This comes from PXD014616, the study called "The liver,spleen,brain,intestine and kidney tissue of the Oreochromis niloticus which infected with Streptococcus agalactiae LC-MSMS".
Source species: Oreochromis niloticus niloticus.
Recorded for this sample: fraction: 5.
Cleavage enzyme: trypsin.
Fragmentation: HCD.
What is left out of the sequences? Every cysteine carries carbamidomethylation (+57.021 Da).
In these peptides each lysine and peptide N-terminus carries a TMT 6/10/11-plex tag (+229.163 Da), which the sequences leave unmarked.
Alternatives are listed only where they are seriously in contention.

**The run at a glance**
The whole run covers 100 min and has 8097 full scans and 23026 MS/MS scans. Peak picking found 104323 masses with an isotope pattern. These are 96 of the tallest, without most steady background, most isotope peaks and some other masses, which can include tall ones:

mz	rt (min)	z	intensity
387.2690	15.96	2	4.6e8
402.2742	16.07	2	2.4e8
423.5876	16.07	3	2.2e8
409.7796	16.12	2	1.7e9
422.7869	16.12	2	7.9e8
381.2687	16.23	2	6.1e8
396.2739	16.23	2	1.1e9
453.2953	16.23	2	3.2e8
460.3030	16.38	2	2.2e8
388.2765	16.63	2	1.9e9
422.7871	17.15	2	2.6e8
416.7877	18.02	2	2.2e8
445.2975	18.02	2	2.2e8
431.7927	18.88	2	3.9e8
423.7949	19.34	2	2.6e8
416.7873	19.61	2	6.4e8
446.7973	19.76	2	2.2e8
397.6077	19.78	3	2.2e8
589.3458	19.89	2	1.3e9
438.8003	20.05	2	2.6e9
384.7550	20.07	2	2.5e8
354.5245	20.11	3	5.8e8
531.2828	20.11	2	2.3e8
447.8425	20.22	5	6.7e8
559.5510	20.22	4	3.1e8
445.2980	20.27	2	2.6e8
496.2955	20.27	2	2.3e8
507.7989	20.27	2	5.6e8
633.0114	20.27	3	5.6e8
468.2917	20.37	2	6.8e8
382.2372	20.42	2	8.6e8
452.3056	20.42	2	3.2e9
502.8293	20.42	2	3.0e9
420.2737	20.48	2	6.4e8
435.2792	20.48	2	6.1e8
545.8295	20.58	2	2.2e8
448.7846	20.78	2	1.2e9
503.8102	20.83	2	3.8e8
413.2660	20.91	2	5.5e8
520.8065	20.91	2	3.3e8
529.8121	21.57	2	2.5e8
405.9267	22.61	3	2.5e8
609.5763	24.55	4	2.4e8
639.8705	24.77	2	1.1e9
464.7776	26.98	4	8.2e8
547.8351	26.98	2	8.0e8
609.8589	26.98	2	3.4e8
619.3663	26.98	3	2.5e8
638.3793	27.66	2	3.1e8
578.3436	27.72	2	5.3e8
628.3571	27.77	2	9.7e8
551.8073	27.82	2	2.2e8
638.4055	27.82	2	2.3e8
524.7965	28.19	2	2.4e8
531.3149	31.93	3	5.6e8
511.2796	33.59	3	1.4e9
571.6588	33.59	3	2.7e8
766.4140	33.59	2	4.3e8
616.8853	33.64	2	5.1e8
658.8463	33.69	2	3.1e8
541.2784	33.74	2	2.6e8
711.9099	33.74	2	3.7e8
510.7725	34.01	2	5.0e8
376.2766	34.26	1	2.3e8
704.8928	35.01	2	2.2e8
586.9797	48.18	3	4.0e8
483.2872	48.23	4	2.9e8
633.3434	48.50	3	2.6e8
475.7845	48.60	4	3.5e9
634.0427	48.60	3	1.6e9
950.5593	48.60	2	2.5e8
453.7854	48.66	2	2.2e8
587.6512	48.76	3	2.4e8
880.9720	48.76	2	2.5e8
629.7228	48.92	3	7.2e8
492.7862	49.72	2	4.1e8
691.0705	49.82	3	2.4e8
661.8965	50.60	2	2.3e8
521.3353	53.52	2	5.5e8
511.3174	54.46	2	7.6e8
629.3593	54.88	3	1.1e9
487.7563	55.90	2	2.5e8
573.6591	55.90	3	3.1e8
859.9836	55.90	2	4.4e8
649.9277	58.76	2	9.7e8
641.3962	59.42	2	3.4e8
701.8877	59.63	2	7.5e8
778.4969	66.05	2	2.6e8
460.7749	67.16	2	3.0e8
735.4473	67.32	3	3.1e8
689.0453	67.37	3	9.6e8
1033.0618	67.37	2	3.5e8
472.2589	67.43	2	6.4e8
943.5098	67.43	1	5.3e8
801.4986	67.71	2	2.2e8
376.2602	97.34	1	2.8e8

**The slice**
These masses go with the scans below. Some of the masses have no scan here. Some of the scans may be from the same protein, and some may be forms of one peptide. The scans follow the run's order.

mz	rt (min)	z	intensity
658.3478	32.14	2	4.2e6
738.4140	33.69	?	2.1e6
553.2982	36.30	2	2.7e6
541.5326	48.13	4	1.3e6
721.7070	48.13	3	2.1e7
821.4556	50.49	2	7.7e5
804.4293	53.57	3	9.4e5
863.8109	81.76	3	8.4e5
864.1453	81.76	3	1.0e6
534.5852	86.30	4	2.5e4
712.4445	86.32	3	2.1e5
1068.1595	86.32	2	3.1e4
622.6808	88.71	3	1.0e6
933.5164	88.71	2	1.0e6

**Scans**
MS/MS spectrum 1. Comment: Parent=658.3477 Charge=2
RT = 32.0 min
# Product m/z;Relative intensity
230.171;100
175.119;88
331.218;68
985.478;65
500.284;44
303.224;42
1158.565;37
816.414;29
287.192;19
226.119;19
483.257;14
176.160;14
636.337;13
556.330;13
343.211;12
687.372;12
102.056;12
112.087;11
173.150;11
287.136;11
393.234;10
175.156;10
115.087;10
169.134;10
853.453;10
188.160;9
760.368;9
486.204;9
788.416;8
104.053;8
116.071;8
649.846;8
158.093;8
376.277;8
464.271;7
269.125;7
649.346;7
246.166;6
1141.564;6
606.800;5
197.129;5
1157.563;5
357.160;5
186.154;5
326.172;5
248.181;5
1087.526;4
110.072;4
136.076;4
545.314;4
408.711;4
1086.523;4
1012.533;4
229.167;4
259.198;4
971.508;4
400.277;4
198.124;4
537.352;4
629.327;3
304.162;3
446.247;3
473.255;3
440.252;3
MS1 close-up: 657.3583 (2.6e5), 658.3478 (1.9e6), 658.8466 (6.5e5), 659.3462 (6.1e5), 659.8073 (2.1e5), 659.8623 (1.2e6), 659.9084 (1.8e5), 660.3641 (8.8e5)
Peptide matches:
  TPQMEPVER: 0.99
Protein: Complement C3 (LOC100700974, A0A669BCM3)
Peak labels: 102.056 imm E, 104.053 imm M, 112.087 imm R-NH3, 158.093 y1-NH3, 169.134 int(PV-CO), 175.119 y1, 197.129 int(PV), 198.124 int(PQ-CO), 226.119 int(PQ), 230.171 tag ion, 287.136 y2-NH3, 303.224 a1, 304.162 y2, 326.172 int(EPV), 331.218 b1, 357.160 int(PQM), 400.277 a2, 483.257 y4-NH3, 486.204 int(PQME), 500.284 y4, 556.330 b3, 629.327 y5, 649.346 parent-H2O²⁺, 649.846 parent-H2O²⁺+i, 687.372 b4, 760.368 y6, 788.416 a5, 816.414 b5, 985.478 y8, 1012.533 b7

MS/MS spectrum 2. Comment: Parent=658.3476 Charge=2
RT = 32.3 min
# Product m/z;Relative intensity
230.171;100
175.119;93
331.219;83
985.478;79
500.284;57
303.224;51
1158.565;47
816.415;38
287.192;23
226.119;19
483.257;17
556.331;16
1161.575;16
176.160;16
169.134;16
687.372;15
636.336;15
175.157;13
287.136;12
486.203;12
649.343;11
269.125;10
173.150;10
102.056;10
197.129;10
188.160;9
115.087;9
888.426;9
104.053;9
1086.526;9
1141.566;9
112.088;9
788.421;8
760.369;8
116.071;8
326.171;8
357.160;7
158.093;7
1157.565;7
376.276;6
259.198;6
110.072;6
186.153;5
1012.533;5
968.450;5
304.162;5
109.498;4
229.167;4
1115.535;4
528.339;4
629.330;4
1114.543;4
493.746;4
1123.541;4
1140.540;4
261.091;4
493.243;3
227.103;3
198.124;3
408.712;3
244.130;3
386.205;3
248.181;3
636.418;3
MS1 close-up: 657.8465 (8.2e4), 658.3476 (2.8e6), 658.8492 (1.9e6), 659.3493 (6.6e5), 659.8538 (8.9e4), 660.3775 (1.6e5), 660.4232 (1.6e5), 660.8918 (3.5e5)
Same precursor as scan 1 and at about the same time. The peaks in common include that scan's b5, b7, y1, y2, y4, y5, y6 and y8.
Peptide matches:
  TPQMEPVER: 0.99
Protein: Complement C3 (LOC100700974, A0A669BCM3)
Peak labels: 102.056 imm E, 104.053 imm M, 112.088 imm R-NH3, 158.093 y1-NH3, 169.134 int(PV-CO), 175.119 y1, 197.129 int(PV), 198.124 int(PQ-CO), 226.119 int(PQ), 227.103 int(EP), 230.171 tag ion, 261.091 int(ME), 287.136 y2-NH3, 303.224 a1, 304.162 y2, 326.171 int(EPV), 331.219 b1, 357.160 int(PQM), 386.205 y3-NH3, 483.257 y4-NH3, 486.203 int(PQME), 493.243 y8²⁺, 493.746 y8²⁺+i, 500.284 y4, 528.339 a3, 556.331 b3, 629.330 y5, 649.343 parent-H2O²⁺, 687.372 b4, 760.369 y6, 788.421 a5, 816.415 b5, 888.426 y7, 968.450 y8-NH3, 985.478 y8, 1012.533 b7

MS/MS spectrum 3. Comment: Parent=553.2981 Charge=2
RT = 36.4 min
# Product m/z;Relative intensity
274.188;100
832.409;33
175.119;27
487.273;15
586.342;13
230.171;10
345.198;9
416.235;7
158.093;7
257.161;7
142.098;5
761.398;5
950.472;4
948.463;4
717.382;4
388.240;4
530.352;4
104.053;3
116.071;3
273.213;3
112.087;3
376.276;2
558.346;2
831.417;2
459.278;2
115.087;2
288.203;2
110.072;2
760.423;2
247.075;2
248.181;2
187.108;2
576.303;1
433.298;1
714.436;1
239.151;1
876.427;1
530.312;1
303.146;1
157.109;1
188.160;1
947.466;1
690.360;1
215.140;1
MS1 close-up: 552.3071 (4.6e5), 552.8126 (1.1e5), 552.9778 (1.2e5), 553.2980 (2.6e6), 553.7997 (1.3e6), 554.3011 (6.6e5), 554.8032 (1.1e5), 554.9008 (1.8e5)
Peptide matches:
  N[Deamidated]AAVMDVR: 0.99
Protein: Complement C3 (LOC100700974, A0A669BCM3)
Peak labels: 104.053 imm M, 112.087 imm R-NH3, 157.109 y1-H2O, 158.093 y1-NH3, 175.119 y1, 230.171 tag ion, 247.075 int(MD), 257.161 y2-NH3, 274.188 y2, 345.198 b1, 388.240 a2, 416.235 b2, 459.278 a3, 487.273 b3, 558.346 a4, 586.342 b4, 690.360 y6, 717.382 b5, 761.398 y7, 832.409 b6

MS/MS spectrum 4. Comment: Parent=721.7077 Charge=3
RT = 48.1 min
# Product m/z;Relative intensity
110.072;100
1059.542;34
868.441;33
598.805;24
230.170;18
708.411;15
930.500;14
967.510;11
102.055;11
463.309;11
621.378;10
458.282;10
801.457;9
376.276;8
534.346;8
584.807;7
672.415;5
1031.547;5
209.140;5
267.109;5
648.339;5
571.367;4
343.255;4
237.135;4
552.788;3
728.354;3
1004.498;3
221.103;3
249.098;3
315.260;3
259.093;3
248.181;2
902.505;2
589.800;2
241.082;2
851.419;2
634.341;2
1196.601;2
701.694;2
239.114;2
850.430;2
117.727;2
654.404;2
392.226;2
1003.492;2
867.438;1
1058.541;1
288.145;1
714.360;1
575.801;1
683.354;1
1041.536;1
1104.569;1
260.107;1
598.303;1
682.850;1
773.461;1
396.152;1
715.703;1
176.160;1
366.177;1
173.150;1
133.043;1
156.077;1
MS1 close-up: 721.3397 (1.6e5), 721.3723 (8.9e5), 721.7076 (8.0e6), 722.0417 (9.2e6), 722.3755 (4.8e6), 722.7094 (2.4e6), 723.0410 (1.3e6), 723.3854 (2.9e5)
Peptide matches:
  IDLTEEEHVCSSASK: 0.99
Protein: Complement C3 (LOC100700974, A0A669BCM3)
Peak labels: 102.055 imm E, 110.072 imm H, 133.043 imm C(cam), 209.140 int(HV-CO), 230.170 tag ion, 237.135 int(HV), 239.114 int(EH-CO), 241.082 int(EE-H2O), 249.098 int(EH-H2O), 259.093 int(EE), 260.107 int(VC), 267.109 int(EH), 315.260 a1, 343.255 b1, 366.177 int(EHV), 376.276 y1, 396.152 int(EEH), 458.282 b2, 463.309 y2, 534.346 y3, 552.788 y8²⁺, 571.367 b3, 589.800 b8-H2O²⁺, 598.805 b8²⁺, 621.378 y4, 648.339 b9²⁺, 654.404 b4-H2O, 672.415 b4, 708.411 y5, 715.703 parent-H2O³⁺, 728.354 b10²⁺, 773.461 a5, 801.457 b5, 850.430 y6-H2O, 851.419 y6-NH3, 868.441 y6, 902.505 a6, 930.500 b6, 967.510 y7, 1031.547 a7, 1041.536 b7-H2O, 1059.542 b7, 1104.569 y8, 1196.601 b8

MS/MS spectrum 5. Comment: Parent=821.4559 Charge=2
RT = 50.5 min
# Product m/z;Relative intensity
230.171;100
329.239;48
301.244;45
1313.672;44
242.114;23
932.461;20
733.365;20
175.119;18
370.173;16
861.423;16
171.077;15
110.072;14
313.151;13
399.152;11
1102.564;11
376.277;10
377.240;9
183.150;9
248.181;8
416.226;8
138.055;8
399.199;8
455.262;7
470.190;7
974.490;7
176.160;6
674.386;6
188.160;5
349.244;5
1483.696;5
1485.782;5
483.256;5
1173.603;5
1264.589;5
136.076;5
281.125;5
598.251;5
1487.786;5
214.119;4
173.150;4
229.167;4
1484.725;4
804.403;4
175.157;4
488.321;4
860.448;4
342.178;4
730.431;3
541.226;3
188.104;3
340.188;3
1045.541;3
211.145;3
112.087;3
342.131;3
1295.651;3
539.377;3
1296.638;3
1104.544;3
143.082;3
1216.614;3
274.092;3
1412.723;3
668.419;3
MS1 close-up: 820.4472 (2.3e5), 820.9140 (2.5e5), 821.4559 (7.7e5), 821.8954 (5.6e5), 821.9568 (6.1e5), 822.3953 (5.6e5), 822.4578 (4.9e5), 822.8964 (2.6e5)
Peptide matches:
  VPIENGEGEVTLR: 0.99
Protein: Complement C3 (LOC100700974, A0A669BCM3)
Peak labels: 112.087 imm R-NH3, 175.119 y1, 230.171 tag ion, 301.244 a1, 329.239 b1, 340.188 int(PIE), 488.321 y4, 539.377 b3, 668.419 b4, 674.386 y6, 860.448 y8, 974.490 y9, 1216.614 y11, 1295.651 y12-H2O, 1296.638 y12-NH3, 1313.672 y12

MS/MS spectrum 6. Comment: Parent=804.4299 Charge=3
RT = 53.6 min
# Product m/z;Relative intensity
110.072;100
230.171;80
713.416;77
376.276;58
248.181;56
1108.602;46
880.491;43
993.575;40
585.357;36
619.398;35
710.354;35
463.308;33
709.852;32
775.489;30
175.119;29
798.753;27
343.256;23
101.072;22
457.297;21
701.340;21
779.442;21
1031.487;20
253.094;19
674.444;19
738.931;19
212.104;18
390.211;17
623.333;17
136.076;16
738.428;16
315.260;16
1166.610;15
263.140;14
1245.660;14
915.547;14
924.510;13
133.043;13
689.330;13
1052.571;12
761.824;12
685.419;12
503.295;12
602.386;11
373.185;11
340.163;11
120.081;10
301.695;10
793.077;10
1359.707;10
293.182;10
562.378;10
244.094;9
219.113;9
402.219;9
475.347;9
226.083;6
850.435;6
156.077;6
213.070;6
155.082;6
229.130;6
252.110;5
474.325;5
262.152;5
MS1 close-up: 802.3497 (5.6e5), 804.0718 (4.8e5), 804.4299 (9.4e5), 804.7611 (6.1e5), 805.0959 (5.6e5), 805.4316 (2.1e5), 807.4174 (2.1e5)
Peptide matches:
  LNQQPNQNHDITYLIQSR: 0.99
Protein: Complement C3 (LOC100700974, A0A669BCM3)
Peak labels: 101.072 imm Q, 110.072 imm H, 136.076 imm Y, 175.119 y1, 212.104 int(PN), 230.171 tag ion, 252.110 int(NH), 253.094 int(HD), 262.152 y2, 315.260 a1, 340.163 int(QPN), 343.256 b1, 373.185 y3-NH3, 390.211 y3, 457.297 b2, 503.295 y4, 585.357 b3, 623.333 y10²⁺, 685.419 a4, 701.340 b10-NH3²⁺, 709.852 b10²⁺, 710.354 b10²⁺+i, 713.416 b4, 779.442 y6, 798.753 parent-NH3³⁺, 880.491 y7, 924.510 b6, 993.575 y8, 1052.571 b7, 1108.602 y9, 1166.610 b8, 1245.660 y10, 1359.707 y11

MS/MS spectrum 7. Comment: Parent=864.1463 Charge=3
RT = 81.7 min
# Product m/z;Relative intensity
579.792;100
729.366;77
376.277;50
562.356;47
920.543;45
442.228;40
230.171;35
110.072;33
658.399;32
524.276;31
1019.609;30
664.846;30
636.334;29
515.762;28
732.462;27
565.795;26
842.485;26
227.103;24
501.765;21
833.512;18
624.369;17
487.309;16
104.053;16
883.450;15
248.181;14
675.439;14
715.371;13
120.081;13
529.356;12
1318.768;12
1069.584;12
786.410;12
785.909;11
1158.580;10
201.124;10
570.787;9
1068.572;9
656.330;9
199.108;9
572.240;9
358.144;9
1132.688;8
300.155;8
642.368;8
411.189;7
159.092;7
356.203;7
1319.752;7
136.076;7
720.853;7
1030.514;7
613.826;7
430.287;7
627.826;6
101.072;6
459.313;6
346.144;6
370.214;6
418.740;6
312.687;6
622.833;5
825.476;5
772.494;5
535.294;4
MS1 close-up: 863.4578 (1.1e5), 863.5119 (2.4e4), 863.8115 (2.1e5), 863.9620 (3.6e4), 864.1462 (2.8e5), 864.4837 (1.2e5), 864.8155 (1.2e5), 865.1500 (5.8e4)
Peptide matches:
  SGIHSGDFQLGEIVSTGLWK with an M+1 precursor: 0.99
Protein: Complement C3 (LOC100700974, A0A669BCM3)
Peak labels: 101.072 imm Q, 110.072 imm H, 120.081 imm F, 159.092 imm W, 230.171 tag ion, 300.155 int(LGE), 312.687 b4²⁺, 356.203 b5²⁺, 376.277 y1, 442.228 b7²⁺, 459.313 a3, 487.309 b3, 515.762 b8²⁺, 562.356 y2, 570.787 b9-H2O²⁺, 579.792 b9²⁺, 624.369 b4, 627.826 b10-NH3²⁺, 636.334 b10²⁺, 656.330 b11-NH3²⁺, 664.846 b11²⁺, 675.439 y3, 720.853 b12-NH3²⁺, 729.366 b12²⁺, 732.462 y4, 785.909 b13²⁺, 786.410 b13²⁺+i, 833.512 y5, 883.450 b7, 920.543 y6, 1019.609 y7, 1030.514 b8, 1132.688 y8, 1158.580 b9, 1318.768 y10

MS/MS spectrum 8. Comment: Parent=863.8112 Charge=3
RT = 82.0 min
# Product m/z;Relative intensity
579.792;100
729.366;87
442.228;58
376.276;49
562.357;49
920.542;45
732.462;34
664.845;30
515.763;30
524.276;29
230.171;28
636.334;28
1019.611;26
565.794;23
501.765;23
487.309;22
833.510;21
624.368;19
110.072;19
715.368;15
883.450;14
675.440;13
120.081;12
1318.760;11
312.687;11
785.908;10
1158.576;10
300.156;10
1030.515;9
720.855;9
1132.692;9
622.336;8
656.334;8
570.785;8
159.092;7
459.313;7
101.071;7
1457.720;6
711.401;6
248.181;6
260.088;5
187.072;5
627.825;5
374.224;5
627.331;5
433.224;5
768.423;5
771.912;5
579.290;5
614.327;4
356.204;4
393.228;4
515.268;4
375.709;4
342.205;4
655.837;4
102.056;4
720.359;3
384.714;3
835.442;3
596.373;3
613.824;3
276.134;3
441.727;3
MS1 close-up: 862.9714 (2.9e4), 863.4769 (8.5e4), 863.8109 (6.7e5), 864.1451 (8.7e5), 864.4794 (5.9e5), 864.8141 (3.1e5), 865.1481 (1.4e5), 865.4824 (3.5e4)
Peptide matches:
  SGIHSGDFQLGEIVSTGLWK: 0.99
Protein: Complement C3 (LOC100700974, A0A669BCM3)
Peak labels: 101.071 imm Q, 102.056 imm E, 110.072 imm H, 120.081 imm F, 159.092 imm W, 187.072 int(GE), 230.171 tag ion, 260.088 int(SGD), 276.134 int(FQ), 300.156 int(LGE), 312.687 b4²⁺, 342.205 int(EIV), 356.204 b5²⁺, 374.224 b2, 375.709 b6-H2O²⁺, 376.276 y1, 384.714 b6²⁺, 433.224 b7-H2O²⁺, 442.228 b7²⁺, 459.313 a3, 487.309 b3, 515.763 b8²⁺, 562.357 y2, 570.785 b9-H2O²⁺, 579.792 b9²⁺, 596.373 a4, 624.368 b4, 627.331 b10-H2O²⁺, 627.825 b10-NH3²⁺, 636.334 b10²⁺, 655.837 b11-H2O²⁺, 656.334 b11-NH3²⁺, 664.845 b11²⁺, 675.440 y3, 711.401 b5, 720.359 b12-H2O²⁺, 720.855 b12-NH3²⁺, 729.366 b12²⁺, 732.462 y4, 768.423 b6, 785.908 b13²⁺, 833.510 y5, 835.442 b14²⁺, 883.450 b7, 920.542 y6, 1019.611 y7, 1030.515 b8, 1132.692 y8, 1158.576 b9, 1318.760 y10, 1457.720 b12

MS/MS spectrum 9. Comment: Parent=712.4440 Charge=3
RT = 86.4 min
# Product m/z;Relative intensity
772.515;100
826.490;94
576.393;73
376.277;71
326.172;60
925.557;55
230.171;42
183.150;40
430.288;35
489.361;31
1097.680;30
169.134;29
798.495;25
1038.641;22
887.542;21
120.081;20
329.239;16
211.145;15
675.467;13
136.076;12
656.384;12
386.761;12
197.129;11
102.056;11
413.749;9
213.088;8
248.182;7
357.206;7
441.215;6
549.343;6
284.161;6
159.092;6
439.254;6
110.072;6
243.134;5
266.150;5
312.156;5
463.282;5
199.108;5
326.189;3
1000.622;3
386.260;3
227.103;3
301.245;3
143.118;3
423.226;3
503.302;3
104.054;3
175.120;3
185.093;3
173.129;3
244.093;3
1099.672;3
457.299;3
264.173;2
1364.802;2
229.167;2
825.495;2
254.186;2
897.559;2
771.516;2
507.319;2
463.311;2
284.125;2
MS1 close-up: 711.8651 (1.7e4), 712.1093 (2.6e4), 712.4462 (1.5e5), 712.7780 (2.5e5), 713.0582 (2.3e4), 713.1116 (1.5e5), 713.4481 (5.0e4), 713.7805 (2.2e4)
Peptide matches:
  VTPEGIVLPLDPVSLK: 0.99
Protein: Complement C3 (LOC100700974, A0A669BCM3)
Peak labels: 102.056 imm E, 169.134 int(PV-CO), 183.150 int(LP-CO), 185.093 int(DP-CO), 197.129 int(PV), 199.108 int(TP), 211.145 int(LP), 213.088 int(DP), 227.103 int(PE), 230.171 tag ion, 266.150 int(PVS-H2O), 284.125 int(PEG), 284.161 int(PVS), 301.245 a1, 312.156 int(DPV), 326.172 int(PLD), 329.239 b1, 376.277 y1, 386.761 y5²⁺, 423.226 int(PLDP), 430.288 b2, 439.254 int(LPLD), 489.361 y2, 549.343 y8²⁺, 576.393 y3, 656.384 b4, 675.467 y4, 772.515 y5, 798.495 a6, 826.490 b6, 887.542 y6, 897.559 a7, 925.557 b7, 1000.622 y7, 1038.641 b8, 1097.680 y8

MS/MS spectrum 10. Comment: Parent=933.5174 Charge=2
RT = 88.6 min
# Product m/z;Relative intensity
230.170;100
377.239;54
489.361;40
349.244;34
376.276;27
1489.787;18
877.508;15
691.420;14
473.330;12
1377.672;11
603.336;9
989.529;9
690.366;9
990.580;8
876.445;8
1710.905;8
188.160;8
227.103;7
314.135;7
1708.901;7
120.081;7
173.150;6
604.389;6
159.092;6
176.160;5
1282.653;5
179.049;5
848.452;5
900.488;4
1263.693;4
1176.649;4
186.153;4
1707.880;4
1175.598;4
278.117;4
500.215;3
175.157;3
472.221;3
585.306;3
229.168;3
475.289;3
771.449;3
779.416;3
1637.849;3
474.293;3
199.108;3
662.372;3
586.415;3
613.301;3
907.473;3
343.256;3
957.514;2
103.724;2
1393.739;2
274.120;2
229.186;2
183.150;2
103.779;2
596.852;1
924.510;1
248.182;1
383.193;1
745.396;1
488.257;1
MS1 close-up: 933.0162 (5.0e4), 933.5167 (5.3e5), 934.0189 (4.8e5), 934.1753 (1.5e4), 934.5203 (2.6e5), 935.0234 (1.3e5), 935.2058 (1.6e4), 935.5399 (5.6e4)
Peptide matches:
  FPESWLWSDIK: 0.99
Protein: Complement C3 (LOC100700974, A0A669BCM3)
Peak labels: 120.081 imm F, 159.092 imm W, 199.108 int(PE-CO), 227.103 int(PE), 230.170 tag ion, 274.120 int(SW), 314.135 int(PES), 349.244 a1, 376.276 y1, 377.239 b1, 474.293 b2, 489.361 y2, 500.215 int(PESW), 603.336 b3, 604.389 y3, 613.301 int(PESWL), 662.372 a4, 690.366 b4, 691.420 y4, 745.396 y10²⁺, 848.452 a5, 876.445 b5, 877.508 y5, 924.510 parent-H2O²⁺, 989.529 b6, 990.580 y6, 1175.598 b7, 1176.649 y7, 1263.693 y8, 1377.672 b9, 1489.787 y10

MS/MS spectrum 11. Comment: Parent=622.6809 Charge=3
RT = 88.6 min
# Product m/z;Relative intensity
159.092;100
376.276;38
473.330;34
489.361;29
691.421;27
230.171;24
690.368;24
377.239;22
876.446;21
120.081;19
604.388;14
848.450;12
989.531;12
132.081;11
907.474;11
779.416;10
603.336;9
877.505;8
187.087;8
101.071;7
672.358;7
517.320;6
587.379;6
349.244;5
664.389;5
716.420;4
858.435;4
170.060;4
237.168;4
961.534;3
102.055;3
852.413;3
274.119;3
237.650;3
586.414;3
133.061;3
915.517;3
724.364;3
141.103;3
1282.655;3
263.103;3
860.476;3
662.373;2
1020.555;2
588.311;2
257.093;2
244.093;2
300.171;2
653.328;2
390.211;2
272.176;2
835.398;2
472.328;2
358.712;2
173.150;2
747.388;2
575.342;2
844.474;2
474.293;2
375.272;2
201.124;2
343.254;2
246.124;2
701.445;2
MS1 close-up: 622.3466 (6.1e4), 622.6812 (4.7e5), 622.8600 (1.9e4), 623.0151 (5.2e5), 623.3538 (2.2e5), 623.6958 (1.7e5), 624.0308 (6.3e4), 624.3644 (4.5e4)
Same neutral mass as scan 10, in a different charge state and at about the same time. The peaks in common include scan 10's b4, b5, b6, y1, y2, y3, y4 and y5.
Peptide matches:
  FPESWLWSDIK: 0.99
Protein: Complement C3 (LOC100700974, A0A669BCM3)
Peak labels: 102.055 imm E, 120.081 imm F, 159.092 imm W, 230.171 tag ion, 246.124 int(SW-CO), 272.176 int(WL-CO), 274.119 int(SW), 300.171 int(WL), 349.244 a1, 376.276 y1, 377.239 b1, 474.293 b2, 489.361 y2, 575.342 a3, 603.336 b3, 604.388 y3, 662.373 a4, 672.358 b4-H2O, 690.368 b4, 691.421 y4, 848.450 a5, 858.435 b5-H2O, 860.476 y5-NH3, 876.446 b5, 877.505 y5, 961.534 a6, 989.531 b6

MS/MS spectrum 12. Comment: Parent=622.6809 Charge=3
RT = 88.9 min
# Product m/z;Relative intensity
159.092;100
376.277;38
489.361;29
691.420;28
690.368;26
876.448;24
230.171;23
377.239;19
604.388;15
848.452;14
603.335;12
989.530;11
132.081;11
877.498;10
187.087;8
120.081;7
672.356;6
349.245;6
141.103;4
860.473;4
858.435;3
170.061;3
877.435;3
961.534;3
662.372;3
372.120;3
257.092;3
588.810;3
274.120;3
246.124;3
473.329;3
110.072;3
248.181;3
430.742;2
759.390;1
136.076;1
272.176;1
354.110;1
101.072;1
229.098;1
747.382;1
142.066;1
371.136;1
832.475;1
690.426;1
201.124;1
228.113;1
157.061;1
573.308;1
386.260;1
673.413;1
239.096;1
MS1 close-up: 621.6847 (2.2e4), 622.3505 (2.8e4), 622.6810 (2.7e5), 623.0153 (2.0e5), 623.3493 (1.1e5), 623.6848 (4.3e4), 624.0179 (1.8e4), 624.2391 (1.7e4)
The same precursor as scan 11 and at about the same time. Shared peaks include that scan's b4, b5, b6, y1, y2, y3, y4 and y5.
Peptide matches:
  FPESWLWSDIK: 0.99
Protein: Complement C3 (LOC100700974, A0A669BCM3)
Peak labels: 120.081 imm F, 159.092 imm W, 230.171 tag ion, 246.124 int(SW-CO), 274.120 int(SW), 349.245 a1, 376.277 y1, 377.239 b1, 430.742 y5-NH3²⁺, 489.361 y2, 603.335 b3, 604.388 y3, 662.372 a4, 672.356 b4-H2O, 673.413 y4-H2O, 690.368 b4, 691.420 y4, 848.452 a5, 858.435 b5-H2O, 860.473 y5-NH3, 876.448 b5, 877.498 y5, 961.534 a6, 989.530 b6

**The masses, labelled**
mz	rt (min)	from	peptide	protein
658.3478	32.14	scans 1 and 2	TPQMEPVER	Complement C3 (A0A669BCM3)
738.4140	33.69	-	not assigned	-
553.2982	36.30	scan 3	N[Deamidated]AAVMDVR	Complement C3 (A0A669BCM3)
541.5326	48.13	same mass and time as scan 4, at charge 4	IDLTEEEHVCSSASK	Complement C3 (A0A669BCM3)
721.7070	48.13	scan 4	IDLTEEEHVCSSASK	Complement C3 (A0A669BCM3)
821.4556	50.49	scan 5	VPIENGEGEVTLR	Complement C3 (A0A669BCM3)
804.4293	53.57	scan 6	LNQQPNQNHDITYLIQSR	Complement C3 (A0A669BCM3)
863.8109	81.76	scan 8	SGIHSGDFQLGEIVSTGLWK	Complement C3 (A0A669BCM3)
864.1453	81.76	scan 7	SGIHSGDFQLGEIVSTGLWK with an M+1 precursor	Complement C3 (A0A669BCM3)
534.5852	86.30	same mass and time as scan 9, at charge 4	VTPEGIVLPLDPVSLK	Complement C3 (A0A669BCM3)
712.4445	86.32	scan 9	VTPEGIVLPLDPVSLK	Complement C3 (A0A669BCM3)
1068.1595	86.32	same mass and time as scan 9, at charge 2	VTPEGIVLPLDPVSLK	Complement C3 (A0A669BCM3)
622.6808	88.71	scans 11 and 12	FPESWLWSDIK	Complement C3 (A0A669BCM3)
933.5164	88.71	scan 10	FPESWLWSDIK	Complement C3 (A0A669BCM3)

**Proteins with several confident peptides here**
- Scans 1, 2, 3, 4, 5, 6, 7, 8, 9, 10, 11 and 12: 8 peptides of Complement C3 (LOC100700974, A0A669BCM3). These scans cover residues 151-159, 174-209, 295-307, 476-493, 661-668, 757-767 and 856-870 of its 1655 residues.